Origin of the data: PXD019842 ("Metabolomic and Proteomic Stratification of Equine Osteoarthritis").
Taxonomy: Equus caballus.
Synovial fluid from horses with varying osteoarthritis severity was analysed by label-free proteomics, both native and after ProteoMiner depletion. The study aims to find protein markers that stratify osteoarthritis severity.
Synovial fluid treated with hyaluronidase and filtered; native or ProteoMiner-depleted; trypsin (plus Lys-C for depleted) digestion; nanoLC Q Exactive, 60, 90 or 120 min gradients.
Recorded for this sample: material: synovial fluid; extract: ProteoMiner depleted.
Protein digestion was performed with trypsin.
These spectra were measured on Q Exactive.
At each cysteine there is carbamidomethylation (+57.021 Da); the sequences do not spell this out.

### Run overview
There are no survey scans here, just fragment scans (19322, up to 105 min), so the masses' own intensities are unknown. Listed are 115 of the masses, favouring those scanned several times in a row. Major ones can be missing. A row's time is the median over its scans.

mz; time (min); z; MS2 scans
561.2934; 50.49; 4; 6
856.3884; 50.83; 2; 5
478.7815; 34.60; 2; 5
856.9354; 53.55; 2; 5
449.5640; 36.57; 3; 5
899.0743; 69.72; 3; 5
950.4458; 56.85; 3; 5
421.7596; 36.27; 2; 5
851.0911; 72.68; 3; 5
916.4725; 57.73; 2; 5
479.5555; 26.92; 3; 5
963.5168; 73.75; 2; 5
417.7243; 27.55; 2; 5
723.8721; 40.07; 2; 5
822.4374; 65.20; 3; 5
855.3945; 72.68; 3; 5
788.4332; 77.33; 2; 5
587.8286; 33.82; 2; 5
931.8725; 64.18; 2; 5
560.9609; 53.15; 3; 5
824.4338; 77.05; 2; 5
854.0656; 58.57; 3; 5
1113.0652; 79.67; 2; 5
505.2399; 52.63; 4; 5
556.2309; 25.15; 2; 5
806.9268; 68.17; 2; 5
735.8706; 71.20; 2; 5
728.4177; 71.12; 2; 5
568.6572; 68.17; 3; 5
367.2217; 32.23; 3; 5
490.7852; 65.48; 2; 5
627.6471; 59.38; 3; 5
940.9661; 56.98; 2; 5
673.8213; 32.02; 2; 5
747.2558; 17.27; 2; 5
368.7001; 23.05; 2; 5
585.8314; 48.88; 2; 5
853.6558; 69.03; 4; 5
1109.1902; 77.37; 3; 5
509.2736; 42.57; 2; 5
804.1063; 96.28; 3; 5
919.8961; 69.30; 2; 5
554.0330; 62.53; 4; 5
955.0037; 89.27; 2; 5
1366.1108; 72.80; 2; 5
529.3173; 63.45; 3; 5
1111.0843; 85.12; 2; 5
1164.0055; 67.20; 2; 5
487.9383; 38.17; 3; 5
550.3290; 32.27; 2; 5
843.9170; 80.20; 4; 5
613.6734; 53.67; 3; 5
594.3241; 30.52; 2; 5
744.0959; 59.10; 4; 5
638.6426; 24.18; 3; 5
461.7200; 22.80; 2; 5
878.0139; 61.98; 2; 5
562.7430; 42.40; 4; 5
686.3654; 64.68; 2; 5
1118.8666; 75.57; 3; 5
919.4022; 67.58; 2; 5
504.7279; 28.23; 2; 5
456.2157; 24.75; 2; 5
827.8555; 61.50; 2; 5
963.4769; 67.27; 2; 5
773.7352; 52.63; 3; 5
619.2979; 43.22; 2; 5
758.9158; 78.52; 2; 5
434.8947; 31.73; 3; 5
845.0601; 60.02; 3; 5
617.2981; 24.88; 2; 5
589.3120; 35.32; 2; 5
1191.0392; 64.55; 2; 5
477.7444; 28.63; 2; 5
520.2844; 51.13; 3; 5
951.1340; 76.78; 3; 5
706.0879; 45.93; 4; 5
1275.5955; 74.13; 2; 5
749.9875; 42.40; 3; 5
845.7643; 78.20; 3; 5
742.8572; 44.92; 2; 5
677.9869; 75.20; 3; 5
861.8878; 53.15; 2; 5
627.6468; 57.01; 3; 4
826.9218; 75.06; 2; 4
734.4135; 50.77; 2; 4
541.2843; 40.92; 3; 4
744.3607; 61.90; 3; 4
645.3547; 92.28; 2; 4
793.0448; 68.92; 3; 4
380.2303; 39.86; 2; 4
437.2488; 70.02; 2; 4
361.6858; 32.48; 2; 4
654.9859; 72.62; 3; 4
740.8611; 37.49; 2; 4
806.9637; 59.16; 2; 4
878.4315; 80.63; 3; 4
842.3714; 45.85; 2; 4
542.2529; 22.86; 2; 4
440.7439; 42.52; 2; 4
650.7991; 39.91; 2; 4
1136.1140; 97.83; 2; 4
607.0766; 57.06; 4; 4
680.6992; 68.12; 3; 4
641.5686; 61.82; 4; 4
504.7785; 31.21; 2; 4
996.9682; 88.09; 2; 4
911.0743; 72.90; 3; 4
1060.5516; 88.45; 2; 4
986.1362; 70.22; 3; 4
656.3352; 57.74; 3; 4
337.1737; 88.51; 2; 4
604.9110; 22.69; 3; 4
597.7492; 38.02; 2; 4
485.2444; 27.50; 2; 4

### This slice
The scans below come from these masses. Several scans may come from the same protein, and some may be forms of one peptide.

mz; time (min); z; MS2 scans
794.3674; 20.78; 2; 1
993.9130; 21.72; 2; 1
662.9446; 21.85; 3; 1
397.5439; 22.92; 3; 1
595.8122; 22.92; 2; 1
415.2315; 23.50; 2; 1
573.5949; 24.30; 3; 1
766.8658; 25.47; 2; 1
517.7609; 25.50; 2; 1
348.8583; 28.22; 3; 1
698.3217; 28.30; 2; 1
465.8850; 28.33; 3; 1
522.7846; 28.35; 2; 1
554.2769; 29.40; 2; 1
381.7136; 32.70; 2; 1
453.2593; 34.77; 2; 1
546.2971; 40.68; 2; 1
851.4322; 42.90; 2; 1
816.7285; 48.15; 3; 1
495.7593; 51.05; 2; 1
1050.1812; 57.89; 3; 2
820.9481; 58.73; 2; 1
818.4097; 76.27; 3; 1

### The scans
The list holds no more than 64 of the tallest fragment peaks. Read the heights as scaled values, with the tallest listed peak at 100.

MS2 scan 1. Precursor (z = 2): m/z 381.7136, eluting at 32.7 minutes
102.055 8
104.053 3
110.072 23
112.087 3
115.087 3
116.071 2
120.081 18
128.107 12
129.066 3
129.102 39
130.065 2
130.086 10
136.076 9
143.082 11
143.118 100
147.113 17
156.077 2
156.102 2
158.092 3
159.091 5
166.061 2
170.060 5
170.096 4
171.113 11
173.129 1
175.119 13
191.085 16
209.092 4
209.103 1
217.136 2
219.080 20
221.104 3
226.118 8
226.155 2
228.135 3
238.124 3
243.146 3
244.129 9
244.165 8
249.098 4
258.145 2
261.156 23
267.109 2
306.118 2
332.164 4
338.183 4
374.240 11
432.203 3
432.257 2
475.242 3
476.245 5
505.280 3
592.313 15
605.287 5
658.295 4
Proposed peptide: GISMLNK - 0.99
Annotated peaks: 104.05 [imm M] | 129.10 [y1-18] | 130.09 [y1-17] | 143.12 [a2] | 147.11 [y1] | 171.11 [b2] | 191.09 [int. SM-28] | 219.08 [int. SM] | 228.14 [int. LN] | 243.15 [y2-18] | 244.13 [y2-17] | 258.15 [b3] | 261.16 [y2] | 332.16 [int. ISM] | 374.24 [y3] | 505.28 [y4] | 592.31 [y5]

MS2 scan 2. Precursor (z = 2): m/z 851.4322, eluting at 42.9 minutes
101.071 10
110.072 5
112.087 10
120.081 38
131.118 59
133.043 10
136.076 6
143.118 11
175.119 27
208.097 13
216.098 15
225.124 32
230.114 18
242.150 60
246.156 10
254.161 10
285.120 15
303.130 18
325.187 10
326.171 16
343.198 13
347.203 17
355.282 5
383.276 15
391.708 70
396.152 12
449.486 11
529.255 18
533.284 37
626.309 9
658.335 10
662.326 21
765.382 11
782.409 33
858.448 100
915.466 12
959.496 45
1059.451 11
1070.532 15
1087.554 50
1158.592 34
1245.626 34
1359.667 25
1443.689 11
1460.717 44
Proposed peptide: LQTNSAQTPVEWTAR - 0.99
Annotated peaks: 101.07 [imm Q] | 112.09 [imm R-17] | 175.12 [y1] | 216.10 [int. TN] | 225.12 [b2-17] | 230.11 [int. QT] | 242.15 [b2] | 246.16 [y2] | 285.12 [int. TNS-18] | 303.13 [int. TNS] | 325.19 [b3-18] | 326.17 [b3-17] | 343.20 [b3] | 347.20 [y3] | 533.28 [y4] | 662.33 [y5] | 858.45 [y7] | 959.50 [y8] | 1070.53 [y9-17] | 1087.55 [y9] | 1158.59 [y10] | 1245.63 [y11] | 1359.67 [y12] | 1443.69 [y13-17] | 1460.72 [y13]

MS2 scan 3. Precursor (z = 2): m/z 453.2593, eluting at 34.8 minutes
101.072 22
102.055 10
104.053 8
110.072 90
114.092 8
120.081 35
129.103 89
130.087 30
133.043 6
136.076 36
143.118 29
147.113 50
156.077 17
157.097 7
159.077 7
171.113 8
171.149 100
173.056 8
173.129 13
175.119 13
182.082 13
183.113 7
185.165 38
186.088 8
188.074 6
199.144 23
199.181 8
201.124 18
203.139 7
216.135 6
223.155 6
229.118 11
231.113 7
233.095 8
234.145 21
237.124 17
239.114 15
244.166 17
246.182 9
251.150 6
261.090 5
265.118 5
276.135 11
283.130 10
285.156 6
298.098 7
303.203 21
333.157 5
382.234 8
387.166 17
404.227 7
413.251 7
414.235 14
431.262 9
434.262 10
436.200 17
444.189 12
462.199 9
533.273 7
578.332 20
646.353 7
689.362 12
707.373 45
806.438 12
Proposed peptide: VVEFQGVK - 0.99
Annotated peaks: 101.07 [imm Q] | 102.06 [imm E] | 120.08 [imm F] | 129.10 [y1-18] | 130.09 [y1-17] | 147.11 [y1] | 171.15 [a2] | 199.14 [b2] | 216.14 [y4^2] | 246.18 [y2] | 285.16 [int. QGV] | 303.20 [y3] | 333.16 [int. FQG] | 413.25 [y4-18] | 414.24 [y4-17] | 431.26 [y4] | 462.20 [int. EFQG] | 578.33 [y5] | 689.36 [y6-18] | 707.37 [y6] | 806.44 [y7]

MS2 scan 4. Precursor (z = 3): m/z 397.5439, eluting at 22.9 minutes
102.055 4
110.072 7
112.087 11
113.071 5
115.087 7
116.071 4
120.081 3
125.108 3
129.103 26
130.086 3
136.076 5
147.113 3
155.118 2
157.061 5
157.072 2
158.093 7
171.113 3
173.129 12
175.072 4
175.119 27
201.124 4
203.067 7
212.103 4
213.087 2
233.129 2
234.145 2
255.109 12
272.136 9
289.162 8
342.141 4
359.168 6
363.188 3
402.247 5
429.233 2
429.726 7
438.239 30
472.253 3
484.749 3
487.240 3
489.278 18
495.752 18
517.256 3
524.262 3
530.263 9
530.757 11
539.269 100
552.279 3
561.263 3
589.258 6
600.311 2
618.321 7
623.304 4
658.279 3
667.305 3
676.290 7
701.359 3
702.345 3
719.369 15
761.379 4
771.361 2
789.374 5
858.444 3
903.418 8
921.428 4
Proposed peptide: LSDRTESLNR - 0.99
Annotated peaks: 102.06 [imm E] | 112.09 [imm R-17] | 158.09 [y1-17] | 173.13 [a2] | 175.07 [int. SD-28] | 175.12 [y1] | 201.12 [b2] | 203.07 [int. SD] | 272.14 [y2-17] | 289.16 [y2] | 359.17 [int. SDR] | 402.25 [y3] | 429.23 [y7-18^2] | 429.73 [y7-17^2] | 438.24 [y7^2] | 472.25 [b4] | 487.24 [y8-17^2] | 489.28 [y4] | 495.75 [y8^2] | 530.26 [y9-18^2] | 530.76 [y9-17^2] | 539.27 [y9^2] | 600.31 [y5-18] | 618.32 [y5] | 701.36 [y6-18] | 702.35 [b6] | 719.37 [y6] | 761.38 [a7] | 771.36 [b7-18] | 789.37 [b7] | 858.44 [y7-17]

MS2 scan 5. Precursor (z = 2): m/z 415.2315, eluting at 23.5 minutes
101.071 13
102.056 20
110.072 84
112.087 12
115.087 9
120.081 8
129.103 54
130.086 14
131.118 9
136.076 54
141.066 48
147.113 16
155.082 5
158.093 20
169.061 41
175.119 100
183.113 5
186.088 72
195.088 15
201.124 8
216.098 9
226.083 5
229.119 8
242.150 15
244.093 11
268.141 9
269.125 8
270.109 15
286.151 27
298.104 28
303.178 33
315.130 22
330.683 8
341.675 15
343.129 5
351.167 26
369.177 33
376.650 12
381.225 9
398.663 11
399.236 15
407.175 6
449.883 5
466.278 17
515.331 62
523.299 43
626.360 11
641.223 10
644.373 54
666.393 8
Proposed peptide: ANEVLQR - 0.85
Annotated peaks: 101.07 [imm Q] | 102.06 [imm E] | 112.09 [imm R-17] | 158.09 [a2] | 169.06 [b2-17] | 175.12 [y1] | 186.09 [b2] | 201.12 [int. EV-28] | 216.10 [int. NE-28] | 226.08 [int. NE-18] | 229.12 [int. EV] | 242.15 [int. LQ] | 244.09 [int. NE] | 286.15 [y2-17] | 298.10 [b3-17] | 303.18 [y2] | 315.13 [b3] | 399.24 [y3-17] | 515.33 [y4] | 626.36 [y5-18] | 644.37 [y5]

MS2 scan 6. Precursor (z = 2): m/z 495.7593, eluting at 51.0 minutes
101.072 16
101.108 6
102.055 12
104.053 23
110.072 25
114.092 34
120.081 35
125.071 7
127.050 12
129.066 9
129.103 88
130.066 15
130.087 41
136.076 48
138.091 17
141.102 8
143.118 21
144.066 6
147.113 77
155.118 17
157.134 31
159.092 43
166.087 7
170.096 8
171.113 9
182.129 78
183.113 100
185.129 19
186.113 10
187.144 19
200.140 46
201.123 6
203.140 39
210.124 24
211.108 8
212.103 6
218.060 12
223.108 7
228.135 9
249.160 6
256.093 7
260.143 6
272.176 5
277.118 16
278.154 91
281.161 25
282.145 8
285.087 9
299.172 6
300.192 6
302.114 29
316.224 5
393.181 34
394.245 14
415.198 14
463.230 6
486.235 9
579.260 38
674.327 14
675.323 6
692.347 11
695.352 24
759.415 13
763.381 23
Proposed peptide: QVALWDMK - 0.99
Annotated peaks: 101.07 [a1] | 101.11 [imm K] | 104.05 [imm M] | 129.10 [y1-18] | 130.09 [y1-17] | 143.12 [int. VA-28] | 147.11 [y1] | 157.13 [int. AL-28] | 159.09 [imm W] | 171.11 [int. VA] | 185.13 [int. AL] | 200.14 [a2] | 210.12 [b2-18] | 211.11 [b2-17] | 228.14 [b2] | 260.14 [y2-18] | 278.15 [y2] | 281.16 [b3-18] | 282.15 [b3-17] | 299.17 [b3] | 302.11 [int. WD] | 393.18 [y3] | 394.25 [b4-18] | 415.20 [int. LWD] | 486.24 [int. ALWD] | 579.26 [y4] | 674.33 [y5-18] | 675.32 [y5-17] | 692.35 [y5] | 695.35 [b6-18] | 763.38 [y6]

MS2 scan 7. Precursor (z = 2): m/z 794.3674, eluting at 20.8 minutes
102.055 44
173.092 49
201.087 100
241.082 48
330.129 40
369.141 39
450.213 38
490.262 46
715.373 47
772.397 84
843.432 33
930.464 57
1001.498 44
Proposed peptide: AEEEQASAGPGAGGAASK - 0.90
Annotated peaks: 102.06 [imm E] | 173.09 [a2] | 201.09 [b2] | 330.13 [b3] | 490.26 [y6] | 715.37 [y9] | 772.40 [y10] | 843.43 [y11] | 930.46 [y12] | 1001.50 [y13]

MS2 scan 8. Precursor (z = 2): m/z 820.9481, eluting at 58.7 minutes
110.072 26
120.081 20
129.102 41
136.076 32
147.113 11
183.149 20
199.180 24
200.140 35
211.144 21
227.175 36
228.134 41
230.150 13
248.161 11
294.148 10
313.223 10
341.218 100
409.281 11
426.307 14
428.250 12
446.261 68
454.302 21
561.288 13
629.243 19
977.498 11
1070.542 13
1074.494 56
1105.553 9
Proposed peptide: ILNLLPDDSVDPTTK - 0.90
Annotated peaks: 129.10 [y1-18] | 147.11 [y1] | 183.15 [int. LP-28] | 199.18 [a2] | 200.14 [int. LN-28] | 211.14 [int. LP] | 227.18 [b2] | 228.13 [int. LN] | 230.15 [y2-18] | 248.16 [y2] | 313.22 [a3] | 341.22 [b3] | 426.31 [a4] | 428.25 [y4-18] | 446.26 [y4] | 454.30 [b4] | 561.29 [y5] | 629.24 [int. PDDSVD] | 1074.49 [y10]

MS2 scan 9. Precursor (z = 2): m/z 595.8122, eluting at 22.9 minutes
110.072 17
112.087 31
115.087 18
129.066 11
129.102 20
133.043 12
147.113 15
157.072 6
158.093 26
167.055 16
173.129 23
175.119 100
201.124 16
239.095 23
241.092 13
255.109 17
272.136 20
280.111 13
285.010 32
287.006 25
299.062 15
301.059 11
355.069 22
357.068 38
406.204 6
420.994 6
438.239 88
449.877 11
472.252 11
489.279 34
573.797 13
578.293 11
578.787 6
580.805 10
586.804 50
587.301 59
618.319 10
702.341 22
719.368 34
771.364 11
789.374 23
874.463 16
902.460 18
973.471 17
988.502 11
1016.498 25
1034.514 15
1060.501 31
The same neutral mass as scan 4, at another charge and at about the same time. The peaks in common include that scan's b4, b6, b7, y1, y4, y5, y6 and y7^2.
Proposed peptide: LSDRTESLNR - 0.99
Annotated peaks: 112.09 [imm R-17] | 158.09 [y1-17] | 173.13 [a2] | 175.12 [y1] | 201.12 [b2] | 272.14 [y2-17] | 438.24 [y7^2] | 472.25 [b4] | 489.28 [y4] | 586.80 [precursor-18^2] | 587.30 [precursor-17^2] | 618.32 [y5] | 702.34 [b6] | 719.37 [y6] | 771.36 [b7-18] | 789.37 [b7] | 874.46 [a8] | 902.46 [b8] | 973.47 [y8-17] | 988.50 [a9] | 1016.50 [b9] | 1060.50 [y9-17]

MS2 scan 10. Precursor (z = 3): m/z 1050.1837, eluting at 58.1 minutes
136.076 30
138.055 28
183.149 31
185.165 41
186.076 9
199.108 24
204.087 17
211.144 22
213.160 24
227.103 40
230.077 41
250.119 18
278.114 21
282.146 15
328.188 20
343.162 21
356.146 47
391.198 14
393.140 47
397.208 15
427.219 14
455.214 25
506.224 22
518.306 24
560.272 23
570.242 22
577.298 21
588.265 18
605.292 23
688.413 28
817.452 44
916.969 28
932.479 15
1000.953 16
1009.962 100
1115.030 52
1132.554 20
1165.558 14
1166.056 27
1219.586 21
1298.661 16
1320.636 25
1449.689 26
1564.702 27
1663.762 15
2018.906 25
Proposed peptide: VLDNYLTTPLPEEVDETSAEDEGISQRK - 0.99
Annotated peaks: 136.08 [imm Y] | 183.15 [int. PL-28] | 185.17 [a2] | 199.11 [int. TP] | 211.14 [int. PL] | 213.16 [b2] | 227.10 [int. PE] | 230.08 [int. DN] | 250.12 [int. NY-28] | 278.11 [int. NY] | 328.19 [b3] | 343.16 [int. LDN] | 356.15 [int. PEE] | 391.20 [int. NYL] | 393.14 [int. DNY] | 455.21 [int. PEEV] | 506.22 [int. LDNY] | 518.31 [y4] | 570.24 [int. PEEVD] | 577.30 [a5] | 588.27 [b5-17] | 605.29 [b5] | 688.41 [y6] | 817.45 [y7] | 932.48 [y8] | 1000.95 [y18-18^2] | 1009.96 [y18^2] | 1115.03 [y20^2] | 1132.55 [y10] | 1165.56 [y21^2] | 1166.06 [y21^2 M+1] | 1219.59 [y11] | 1320.64 [y12] | 1449.69 [y13] | 1564.70 [y14] | 1663.76 [y15] | 2018.91 [y18]

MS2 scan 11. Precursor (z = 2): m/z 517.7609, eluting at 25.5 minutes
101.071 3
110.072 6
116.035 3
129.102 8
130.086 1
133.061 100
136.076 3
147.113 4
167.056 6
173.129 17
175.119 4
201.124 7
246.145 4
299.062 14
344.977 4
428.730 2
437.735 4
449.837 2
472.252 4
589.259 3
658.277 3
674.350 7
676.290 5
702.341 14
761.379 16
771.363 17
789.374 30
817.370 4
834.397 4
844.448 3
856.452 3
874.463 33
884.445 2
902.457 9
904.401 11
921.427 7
Compared with scan 9, the neutral mass is about 156.10 Da lighter. Recurring here: that scan's b2, b4, b6, b7 and b8.
Proposed peptide: LSDRTESLN - 0.99
Annotated peaks: 116.04 [y1-17] | 133.06 [y1] | 173.13 [a2] | 201.12 [b2] | 246.15 [y2] | 472.25 [b4] | 674.35 [a6] | 702.34 [b6] | 761.38 [a7] | 771.36 [b7-18] | 789.37 [b7] | 817.37 [y7-17] | 834.40 [y7] | 874.46 [a8] | 884.45 [b8-18] | 902.46 [b8] | 904.40 [y8-17] | 921.43 [y8]

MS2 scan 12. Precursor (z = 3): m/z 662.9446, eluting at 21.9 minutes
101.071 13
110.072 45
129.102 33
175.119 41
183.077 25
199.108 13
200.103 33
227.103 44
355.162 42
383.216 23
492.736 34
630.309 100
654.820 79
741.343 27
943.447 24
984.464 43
Proposed peptide: AQDEDGDGQSPEQPEQEK - 0.60
Annotated peaks: 101.07 [imm Q] | 129.10 [y1-18] | 183.08 [b2-17] | 199.11 [int. PE-28] | 200.10 [b2] | 227.10 [int. PE] | 355.16 [int. PEQ] | 492.74 [y8^2] | 630.31 [y5] | 741.34 [y6-17] | 984.46 [y8]

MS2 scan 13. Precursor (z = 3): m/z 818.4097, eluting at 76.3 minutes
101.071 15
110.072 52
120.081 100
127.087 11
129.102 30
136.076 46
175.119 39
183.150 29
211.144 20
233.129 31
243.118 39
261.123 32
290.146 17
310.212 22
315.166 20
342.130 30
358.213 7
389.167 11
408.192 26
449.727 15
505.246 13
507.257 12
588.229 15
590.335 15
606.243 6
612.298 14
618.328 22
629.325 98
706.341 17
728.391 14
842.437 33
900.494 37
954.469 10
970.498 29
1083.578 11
Proposed peptide: PYFPIPEDYTFIQNVPLEDR - 0.99
Annotated peaks: 101.07 [imm Q] | 120.08 [imm F] | 136.08 [imm Y] | 175.12 [y1] | 183.15 [int. PI-28] | 211.14 [int. PI] | 233.13 [a2] | 261.12 [b2] | 290.15 [y2] | 310.21 [int. VPL] | 315.17 [y5^2] | 342.13 [int. PED] | 358.21 [int. FPI] | 408.19 [b3] | 505.25 [b4] | 590.34 [a5] | 606.24 [int. PEDYT] | 612.30 [y5-17] | 618.33 [b5] | 629.33 [y5] | 728.39 [y6] | 842.44 [y7] | 970.50 [y8] | 1083.58 [y9]

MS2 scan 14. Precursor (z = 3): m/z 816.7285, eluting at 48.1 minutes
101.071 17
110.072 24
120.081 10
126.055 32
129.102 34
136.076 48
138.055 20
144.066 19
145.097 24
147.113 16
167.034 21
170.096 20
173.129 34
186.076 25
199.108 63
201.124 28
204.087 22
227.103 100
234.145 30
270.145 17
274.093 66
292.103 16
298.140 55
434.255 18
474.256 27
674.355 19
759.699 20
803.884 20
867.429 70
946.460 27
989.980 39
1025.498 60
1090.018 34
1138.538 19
Proposed peptide: TAPEASGTPSSDAVSRLEEEMRK - 0.90
Annotated peaks: 129.10 [y1-18] | 145.10 [a2] | 147.11 [y1] | 270.15 [b3] | 298.14 [int. APE] | 434.26 [y3] | 674.36 [y11^2] | 867.43 [y15^2] | 946.46 [y17^2] | 989.98 [y18^2] | 1025.50 [y19^2] | 1090.02 [y20^2] | 1138.54 [y21^2]

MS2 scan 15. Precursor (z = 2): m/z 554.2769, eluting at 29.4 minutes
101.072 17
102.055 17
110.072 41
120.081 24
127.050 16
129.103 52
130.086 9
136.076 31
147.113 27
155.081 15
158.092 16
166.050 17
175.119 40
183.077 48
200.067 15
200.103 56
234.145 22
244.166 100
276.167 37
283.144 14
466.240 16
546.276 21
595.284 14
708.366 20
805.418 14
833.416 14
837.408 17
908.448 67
Proposed peptide: AQAEIEQYR - 0.99
Annotated peaks: 101.07 [imm Q] | 102.06 [imm E] | 136.08 [imm Y] | 158.09 [y1-17] | 175.12 [y1] | 183.08 [b2-17] | 200.10 [b2] | 466.24 [y3] | 595.28 [y4] | 708.37 [y5] | 837.41 [y6] | 908.45 [y7]

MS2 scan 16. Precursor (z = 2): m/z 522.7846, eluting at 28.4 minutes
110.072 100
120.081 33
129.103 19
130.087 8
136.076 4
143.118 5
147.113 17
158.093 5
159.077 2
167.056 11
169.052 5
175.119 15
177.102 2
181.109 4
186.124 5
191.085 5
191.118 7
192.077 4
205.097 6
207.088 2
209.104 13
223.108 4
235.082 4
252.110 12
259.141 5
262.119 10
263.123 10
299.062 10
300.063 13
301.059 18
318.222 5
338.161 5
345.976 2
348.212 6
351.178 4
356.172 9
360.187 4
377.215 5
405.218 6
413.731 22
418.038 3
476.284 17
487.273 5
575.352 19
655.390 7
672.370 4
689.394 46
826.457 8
Proposed peptide: FAHNVVTTR - 0.99
Annotated peaks: 110.07 [imm H] | 120.08 [imm F] | 158.09 [y1-17] | 175.12 [y1] | 181.11 [int. AH-28] | 191.12 [a2] | 209.10 [int. AH] | 252.11 [int. HN] | 259.14 [y2-17] | 338.16 [b3-18] | 351.18 [int. HNV] | 356.17 [b3] | 360.19 [y3-17] | 377.22 [y3] | 405.22 [y7-17^2] | 413.73 [y7^2] | 476.28 [y4] | 575.35 [y5] | 672.37 [y6-17] | 689.39 [y6] | 826.46 [y7]

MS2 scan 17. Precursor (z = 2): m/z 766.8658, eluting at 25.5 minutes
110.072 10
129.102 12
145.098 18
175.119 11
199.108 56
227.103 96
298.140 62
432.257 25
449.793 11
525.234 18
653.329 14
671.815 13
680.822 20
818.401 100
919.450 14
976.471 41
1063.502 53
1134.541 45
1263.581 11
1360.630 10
Proposed peptide: TAPEASGTPSSDAVSR - 0.99
Annotated peaks: 145.10 [a2] | 175.12 [y1] | 199.11 [int. TP] | 227.10 [int. PE] | 298.14 [int. APE] | 432.26 [y4] | 671.82 [y14-18^2] | 680.82 [y14^2] | 818.40 [y8] | 919.45 [y9] | 976.47 [y10] | 1063.50 [y11] | 1134.54 [y12] | 1263.58 [y13] | 1360.63 [y14]

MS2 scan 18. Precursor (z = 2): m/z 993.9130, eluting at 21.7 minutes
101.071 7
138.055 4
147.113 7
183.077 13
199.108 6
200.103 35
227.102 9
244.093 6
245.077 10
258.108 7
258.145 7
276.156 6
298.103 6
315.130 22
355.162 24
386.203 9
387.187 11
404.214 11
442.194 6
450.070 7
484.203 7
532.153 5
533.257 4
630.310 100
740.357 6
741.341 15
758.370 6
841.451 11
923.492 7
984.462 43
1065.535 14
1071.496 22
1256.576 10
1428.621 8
Proposed peptide: AQDEDGDGQSPEQPEQEK - 0.99
Annotated peaks: 101.07 [imm Q] | 147.11 [y1] | 183.08 [b2-17] | 199.11 [int. PE-28] | 200.10 [b2] | 227.10 [int. PE] | 244.09 [int. QD] | 245.08 [int. DE] | 258.11 [int. EQ] | 258.15 [y2-18] | 276.16 [y2] | 298.10 [b3-17] | 315.13 [b3] | 355.16 [int. PEQ] | 386.20 [y3-18] | 387.19 [y3-17] | 404.21 [y3] | 442.19 [int. QSPE] | 484.20 [int. EQPE] | 533.26 [y4] | 630.31 [y5] | 740.36 [y6-18] | 741.34 [y6-17] | 758.37 [y6] | 984.46 [y8] | 1071.50 [y9] | 1256.58 [y11] | 1428.62 [y13]

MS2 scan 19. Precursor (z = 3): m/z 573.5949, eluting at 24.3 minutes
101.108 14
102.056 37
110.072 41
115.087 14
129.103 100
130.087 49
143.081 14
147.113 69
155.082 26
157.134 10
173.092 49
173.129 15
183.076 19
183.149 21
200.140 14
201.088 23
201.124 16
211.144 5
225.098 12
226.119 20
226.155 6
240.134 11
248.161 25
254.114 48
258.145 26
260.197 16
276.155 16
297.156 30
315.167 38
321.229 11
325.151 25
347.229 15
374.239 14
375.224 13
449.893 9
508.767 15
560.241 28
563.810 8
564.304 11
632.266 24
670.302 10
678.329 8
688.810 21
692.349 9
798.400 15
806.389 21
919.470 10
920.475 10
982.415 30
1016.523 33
Proposed peptide: EAAALGSHGSCSSEVEK - 0.99
Annotated peaks: 101.11 [imm K] | 102.06 [a1] | 110.07 [imm H] | 115.09 [int. AA-28] | 129.10 [y1-18] | 130.09 [y1-17] | 143.08 [int. AA] | 147.11 [y1] | 173.09 [a2] | 183.08 [b2-18] | 201.09 [b2] | 225.10 [int. SH] | 254.11 [b3-18] | 258.15 [y2-18] | 276.16 [y2] | 325.15 [b4-18] | 375.22 [y3] | 560.24 [y10^2] | 632.27 [y12^2] | 678.33 [y6] | 688.81 [y13^2] | 982.42 [y9]

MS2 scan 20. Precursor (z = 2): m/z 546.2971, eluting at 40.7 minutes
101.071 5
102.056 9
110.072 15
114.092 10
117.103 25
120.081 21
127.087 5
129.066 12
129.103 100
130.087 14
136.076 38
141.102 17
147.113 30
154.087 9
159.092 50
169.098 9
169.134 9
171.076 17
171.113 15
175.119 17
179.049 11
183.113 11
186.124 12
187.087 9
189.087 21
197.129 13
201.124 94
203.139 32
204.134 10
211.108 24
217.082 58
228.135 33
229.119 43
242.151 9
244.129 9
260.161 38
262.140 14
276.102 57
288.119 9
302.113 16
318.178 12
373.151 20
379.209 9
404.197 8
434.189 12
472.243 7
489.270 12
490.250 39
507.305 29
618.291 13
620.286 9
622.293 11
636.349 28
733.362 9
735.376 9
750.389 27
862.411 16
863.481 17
Proposed peptide: DLLNEGFRK - 0.99
Annotated peaks: 102.06 [imm E] | 120.08 [imm F] | 129.10 [y1-18] | 130.09 [y1-17] | 147.11 [y1] | 201.12 [a2] | 211.11 [b2-18] | 229.12 [b2] | 507.31 [y4] | 636.35 [y5] | 733.36 [y6-17] | 750.39 [y6] | 863.48 [y7]

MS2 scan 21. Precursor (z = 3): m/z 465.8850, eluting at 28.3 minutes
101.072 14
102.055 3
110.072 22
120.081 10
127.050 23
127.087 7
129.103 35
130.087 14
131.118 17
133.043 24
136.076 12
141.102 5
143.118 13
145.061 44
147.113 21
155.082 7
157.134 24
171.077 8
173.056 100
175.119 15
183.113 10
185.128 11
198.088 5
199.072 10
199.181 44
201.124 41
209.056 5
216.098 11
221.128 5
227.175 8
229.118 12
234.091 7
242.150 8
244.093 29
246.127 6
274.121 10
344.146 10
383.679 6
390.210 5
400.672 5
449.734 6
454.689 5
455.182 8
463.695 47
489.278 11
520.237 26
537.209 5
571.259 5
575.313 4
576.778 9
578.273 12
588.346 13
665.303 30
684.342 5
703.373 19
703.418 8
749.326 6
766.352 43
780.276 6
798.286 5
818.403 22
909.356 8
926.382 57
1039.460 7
Proposed peptide: DGALICTSCRDK - 0.99
Annotated peaks: 129.10 [y1-18] | 130.09 [y1-17] | 133.04 [imm C(cam)] | 145.06 [a2] | 147.11 [y1] | 157.13 [int. AL-28] | 173.06 [b2] | 185.13 [int. AL] | 199.18 [int. LI-28] | 216.10 [a3] | 227.18 [int. LI] | 242.15 [int. GAL] | 244.09 [b3] | 246.13 [int. IC-28] | 274.12 [int. IC] | 383.68 [y6^2] | 454.69 [y7-18^2] | 455.18 [y7-17^2] | 463.70 [y7^2] | 520.24 [y8^2] | 576.78 [y9^2] | 578.27 [y4] | 665.30 [y5] | 749.33 [y6-17] | 766.35 [y6] | 909.36 [y7-17] | 926.38 [y7] | 1039.46 [y8]

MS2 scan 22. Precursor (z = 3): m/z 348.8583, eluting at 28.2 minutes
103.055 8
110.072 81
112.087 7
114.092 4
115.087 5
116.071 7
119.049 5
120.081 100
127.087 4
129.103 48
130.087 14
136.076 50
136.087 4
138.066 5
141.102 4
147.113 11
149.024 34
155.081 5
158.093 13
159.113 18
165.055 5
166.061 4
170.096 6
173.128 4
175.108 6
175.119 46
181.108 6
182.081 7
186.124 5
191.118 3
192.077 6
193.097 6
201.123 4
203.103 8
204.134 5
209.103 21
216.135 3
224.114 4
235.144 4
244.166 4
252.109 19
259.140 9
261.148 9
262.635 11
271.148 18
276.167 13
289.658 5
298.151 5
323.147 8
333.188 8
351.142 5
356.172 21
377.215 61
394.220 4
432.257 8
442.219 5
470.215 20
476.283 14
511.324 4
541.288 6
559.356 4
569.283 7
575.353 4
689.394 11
The same neutral mass as scan 16, at another charge and at about the same time. The peaks in common include that scan's b3, y1, y3, y4, y5 and y6.
Proposed peptide: FAHNVVTTR - 0.99
Annotated peaks: 110.07 [imm H] | 112.09 [imm R-17] | 120.08 [imm F] | 158.09 [y1-17] | 173.13 [int. VT-28] | 175.11 [int. TT-28] | 175.12 [y1] | 181.11 [int. AH-28] | 191.12 [a2] | 201.12 [int. VT] | 203.10 [int. TT] | 209.10 [int. AH] | 224.11 [int. HN-28] | 252.11 [int. HN] | 259.14 [y2-17] | 276.17 [y2] | 323.15 [int. AHN] | 356.17 [b3] | 377.22 [y3] | 442.22 [a4] | 470.22 [b4] | 476.28 [y4] | 541.29 [a5] | 569.28 [b5] | 575.35 [y5] | 689.39 [y6]

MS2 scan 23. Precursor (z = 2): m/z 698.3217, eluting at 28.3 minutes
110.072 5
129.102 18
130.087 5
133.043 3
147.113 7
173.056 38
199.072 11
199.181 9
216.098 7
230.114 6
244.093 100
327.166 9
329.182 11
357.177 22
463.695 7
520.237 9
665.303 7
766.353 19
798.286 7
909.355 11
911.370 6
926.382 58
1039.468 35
Same neutral mass as scan 21, at another charge and at about the same time. Recurring here: that scan's b3, y1, y5, y6, y7, y7^2, y8 and y8^2.
Proposed peptide: DGALICTSCRDK - 0.99
Annotated peaks: 129.10 [y1-18] | 130.09 [y1-17] | 133.04 [imm C(cam)] | 147.11 [y1] | 173.06 [b2] | 216.10 [a3] | 244.09 [b3] | 329.18 [a4] | 357.18 [b4] | 463.70 [y7^2] | 520.24 [y8^2] | 665.30 [y5] | 766.35 [y6] | 909.36 [y7-17] | 926.38 [y7] | 1039.47 [y8]

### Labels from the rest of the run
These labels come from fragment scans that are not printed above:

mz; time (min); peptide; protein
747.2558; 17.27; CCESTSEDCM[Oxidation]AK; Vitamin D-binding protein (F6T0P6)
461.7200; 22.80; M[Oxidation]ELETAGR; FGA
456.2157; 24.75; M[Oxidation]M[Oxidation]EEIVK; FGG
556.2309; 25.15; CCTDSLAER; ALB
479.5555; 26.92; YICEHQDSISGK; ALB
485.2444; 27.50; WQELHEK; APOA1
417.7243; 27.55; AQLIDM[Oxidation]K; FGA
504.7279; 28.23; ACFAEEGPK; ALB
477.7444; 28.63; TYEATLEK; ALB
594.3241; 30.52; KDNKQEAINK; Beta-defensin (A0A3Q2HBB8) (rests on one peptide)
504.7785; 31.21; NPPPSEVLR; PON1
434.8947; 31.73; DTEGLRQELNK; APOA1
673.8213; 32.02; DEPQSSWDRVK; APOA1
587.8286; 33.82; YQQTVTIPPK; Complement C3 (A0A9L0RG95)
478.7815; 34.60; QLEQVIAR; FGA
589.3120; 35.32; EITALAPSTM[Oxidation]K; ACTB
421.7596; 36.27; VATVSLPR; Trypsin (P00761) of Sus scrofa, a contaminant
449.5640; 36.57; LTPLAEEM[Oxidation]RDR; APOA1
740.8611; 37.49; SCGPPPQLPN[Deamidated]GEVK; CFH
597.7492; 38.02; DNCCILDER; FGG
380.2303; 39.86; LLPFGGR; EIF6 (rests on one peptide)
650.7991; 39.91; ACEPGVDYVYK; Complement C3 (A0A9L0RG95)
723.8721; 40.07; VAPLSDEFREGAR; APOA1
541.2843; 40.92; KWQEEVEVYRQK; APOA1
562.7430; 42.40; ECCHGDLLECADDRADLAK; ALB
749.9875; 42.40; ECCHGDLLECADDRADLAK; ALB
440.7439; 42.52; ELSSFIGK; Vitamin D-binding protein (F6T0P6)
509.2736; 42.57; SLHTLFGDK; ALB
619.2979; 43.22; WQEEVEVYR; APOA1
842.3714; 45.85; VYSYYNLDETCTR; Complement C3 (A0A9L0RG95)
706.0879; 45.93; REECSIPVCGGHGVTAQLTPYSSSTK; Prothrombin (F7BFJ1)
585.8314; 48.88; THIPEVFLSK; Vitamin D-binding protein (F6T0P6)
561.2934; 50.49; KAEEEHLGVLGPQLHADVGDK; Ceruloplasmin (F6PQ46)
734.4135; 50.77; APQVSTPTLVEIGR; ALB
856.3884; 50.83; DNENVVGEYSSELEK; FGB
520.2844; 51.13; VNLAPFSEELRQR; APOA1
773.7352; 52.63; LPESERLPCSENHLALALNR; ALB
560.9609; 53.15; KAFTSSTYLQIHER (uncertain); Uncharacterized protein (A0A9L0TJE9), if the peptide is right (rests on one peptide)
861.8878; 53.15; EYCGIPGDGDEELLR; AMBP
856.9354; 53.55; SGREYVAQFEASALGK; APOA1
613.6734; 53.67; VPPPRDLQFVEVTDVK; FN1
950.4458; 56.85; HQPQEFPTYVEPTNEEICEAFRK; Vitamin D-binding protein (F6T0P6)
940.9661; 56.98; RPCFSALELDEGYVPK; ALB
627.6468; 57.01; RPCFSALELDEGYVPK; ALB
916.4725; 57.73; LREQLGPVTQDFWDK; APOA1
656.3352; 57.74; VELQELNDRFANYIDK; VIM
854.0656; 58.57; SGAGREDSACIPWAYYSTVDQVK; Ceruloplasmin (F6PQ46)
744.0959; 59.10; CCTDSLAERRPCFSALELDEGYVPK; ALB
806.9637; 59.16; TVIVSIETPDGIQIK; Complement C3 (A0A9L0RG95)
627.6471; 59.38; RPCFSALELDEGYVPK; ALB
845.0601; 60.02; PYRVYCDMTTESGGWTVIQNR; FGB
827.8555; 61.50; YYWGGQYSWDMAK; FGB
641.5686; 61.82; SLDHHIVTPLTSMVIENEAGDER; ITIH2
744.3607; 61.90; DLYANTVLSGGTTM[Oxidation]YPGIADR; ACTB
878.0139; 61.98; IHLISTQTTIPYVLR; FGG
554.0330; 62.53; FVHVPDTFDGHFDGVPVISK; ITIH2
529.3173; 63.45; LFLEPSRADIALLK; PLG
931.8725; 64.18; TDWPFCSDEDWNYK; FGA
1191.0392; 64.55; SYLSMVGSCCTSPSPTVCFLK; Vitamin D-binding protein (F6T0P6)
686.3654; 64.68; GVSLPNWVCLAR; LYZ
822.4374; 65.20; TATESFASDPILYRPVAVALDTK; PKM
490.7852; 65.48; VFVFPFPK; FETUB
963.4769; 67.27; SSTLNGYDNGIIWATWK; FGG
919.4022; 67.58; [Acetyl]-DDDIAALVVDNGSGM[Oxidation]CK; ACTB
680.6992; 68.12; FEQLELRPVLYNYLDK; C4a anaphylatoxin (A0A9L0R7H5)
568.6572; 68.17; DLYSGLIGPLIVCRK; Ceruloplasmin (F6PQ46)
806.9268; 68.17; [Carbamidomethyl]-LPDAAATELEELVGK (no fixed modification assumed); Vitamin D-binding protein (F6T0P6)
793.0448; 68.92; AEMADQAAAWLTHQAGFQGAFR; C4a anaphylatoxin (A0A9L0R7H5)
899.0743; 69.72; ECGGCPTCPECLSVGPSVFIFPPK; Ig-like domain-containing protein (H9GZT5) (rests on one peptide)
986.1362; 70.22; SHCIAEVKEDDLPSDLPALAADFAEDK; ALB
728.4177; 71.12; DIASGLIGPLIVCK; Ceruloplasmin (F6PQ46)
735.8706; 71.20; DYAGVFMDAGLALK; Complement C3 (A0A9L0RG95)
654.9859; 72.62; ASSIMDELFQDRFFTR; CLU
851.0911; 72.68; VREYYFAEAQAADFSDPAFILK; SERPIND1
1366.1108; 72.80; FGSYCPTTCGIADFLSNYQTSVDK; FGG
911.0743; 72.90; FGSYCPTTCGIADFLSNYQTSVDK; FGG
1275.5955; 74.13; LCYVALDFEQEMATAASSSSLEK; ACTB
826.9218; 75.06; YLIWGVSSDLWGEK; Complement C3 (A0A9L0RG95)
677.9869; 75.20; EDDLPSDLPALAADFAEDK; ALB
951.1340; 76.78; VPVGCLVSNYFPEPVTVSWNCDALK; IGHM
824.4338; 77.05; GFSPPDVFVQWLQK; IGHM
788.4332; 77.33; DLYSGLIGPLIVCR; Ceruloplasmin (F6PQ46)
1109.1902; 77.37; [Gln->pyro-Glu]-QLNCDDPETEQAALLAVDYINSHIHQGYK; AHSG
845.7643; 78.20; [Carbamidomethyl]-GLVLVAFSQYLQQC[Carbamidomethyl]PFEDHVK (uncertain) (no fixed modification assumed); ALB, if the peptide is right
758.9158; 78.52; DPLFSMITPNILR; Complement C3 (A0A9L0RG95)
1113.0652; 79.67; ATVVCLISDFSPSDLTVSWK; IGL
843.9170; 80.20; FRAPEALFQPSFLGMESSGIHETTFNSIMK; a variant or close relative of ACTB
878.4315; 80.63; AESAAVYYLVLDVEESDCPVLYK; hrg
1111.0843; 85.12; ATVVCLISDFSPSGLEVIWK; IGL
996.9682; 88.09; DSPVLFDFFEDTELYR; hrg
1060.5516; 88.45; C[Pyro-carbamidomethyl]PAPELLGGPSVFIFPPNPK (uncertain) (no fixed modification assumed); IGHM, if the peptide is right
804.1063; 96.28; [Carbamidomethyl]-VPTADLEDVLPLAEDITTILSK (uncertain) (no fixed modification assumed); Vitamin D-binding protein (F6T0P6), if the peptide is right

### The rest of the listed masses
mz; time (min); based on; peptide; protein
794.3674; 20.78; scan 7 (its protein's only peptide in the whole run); AEEEQASAGPGAGGAASK; ARHGAP45 (rests on one peptide)
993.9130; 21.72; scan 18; AQDEDGDGQSPEQPEQEK; LSP1
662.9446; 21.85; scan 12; AQDEDGDGQSPEQPEQEK (uncertain); LSP1, if the peptide is right
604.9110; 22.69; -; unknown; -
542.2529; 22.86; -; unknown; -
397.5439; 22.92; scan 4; LSDRTESLNR; LSP1
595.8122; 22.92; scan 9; LSDRTESLNR; LSP1
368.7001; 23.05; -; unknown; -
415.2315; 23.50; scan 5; ANEVLQR; GBP6
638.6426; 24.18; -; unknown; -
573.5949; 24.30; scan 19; EAAALGSHGSCSSEVEK; ATP6V1G1
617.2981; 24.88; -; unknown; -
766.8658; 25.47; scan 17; TAPEASGTPSSDAVSR; CORO1A
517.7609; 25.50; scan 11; LSDRTESLN; LSP1
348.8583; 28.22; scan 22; FAHNVVTTR; ITIH3
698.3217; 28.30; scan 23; DGALICTSCRDK; CORO1A
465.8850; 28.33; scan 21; DGALICTSCRDK; CORO1A
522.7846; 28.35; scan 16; FAHNVVTTR; ITIH3
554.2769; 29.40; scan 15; AQAEIEQYR; ATP6V1G1
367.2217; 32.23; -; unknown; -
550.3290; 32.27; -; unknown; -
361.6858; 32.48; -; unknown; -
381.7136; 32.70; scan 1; GISMLNK; ITIH3
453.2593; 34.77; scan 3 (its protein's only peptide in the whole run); VVEFQGVK; LGMN (rests on one peptide)
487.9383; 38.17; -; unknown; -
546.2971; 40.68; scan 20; DLLNEGFRK; GBP6
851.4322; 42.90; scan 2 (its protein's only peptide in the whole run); LQTNSAQTPVEWTAR; UPAR/Ly6 domain-containing protein (F7C456) (rests on one peptide)
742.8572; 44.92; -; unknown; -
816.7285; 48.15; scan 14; TAPEASGTPSSDAVSRLEEEMRK; CORO1A
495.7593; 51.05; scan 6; QVALWDMK; a variant or close relative of CORO1A
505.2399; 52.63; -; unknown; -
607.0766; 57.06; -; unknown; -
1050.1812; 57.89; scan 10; VLDNYLTTPLPEEVDETSAEDEGISQRK; CLIC1
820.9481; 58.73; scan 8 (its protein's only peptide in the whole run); ILNLLPDDSVDPTTK; SERPINB10 (rests on one peptide)
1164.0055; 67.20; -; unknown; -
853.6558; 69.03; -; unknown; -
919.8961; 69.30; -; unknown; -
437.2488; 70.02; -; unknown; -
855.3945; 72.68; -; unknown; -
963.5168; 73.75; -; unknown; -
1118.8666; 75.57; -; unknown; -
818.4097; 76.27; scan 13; PYFPIPEDYTFIQNVPLEDR; HNRNPU
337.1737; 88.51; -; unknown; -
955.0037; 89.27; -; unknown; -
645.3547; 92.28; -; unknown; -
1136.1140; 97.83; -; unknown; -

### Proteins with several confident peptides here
- Scans 1, 16 and 22: 2 peptides of Inter-alpha-trypsin inhibitor heavy chain H3 (ITIH3, F7AE68). These scans cover residues 51-59 and 362-368 of its 884 residues.
- Scans 4, 9, 11 and 18: 3 peptides of Lymphocyte specific protein 1 (LSP1, A0A9L0SA76). These scans cover residues 243-260 and 406-415 of its 547 residues. Scan 12 may belong here too.
- Scans 5 and 20: 2 peptides of Guanylate binding protein family member 6 (GBP6, A0A3Q2LTG3). These scans cover residues 456-462 and 558-566 of its 629 residues.
- Scans 6, 14, 17, 21 and 23: 4 peptides of Coronin (CORO1A, F6Q6X3) or of its close relatives.
- Scans 15 and 19: 2 peptides of V-type proton ATPase subunit G (ATP6V1G1, A0A3Q2IGG6). These scans cover residues 51-59 and 70-86 of its 129 residues.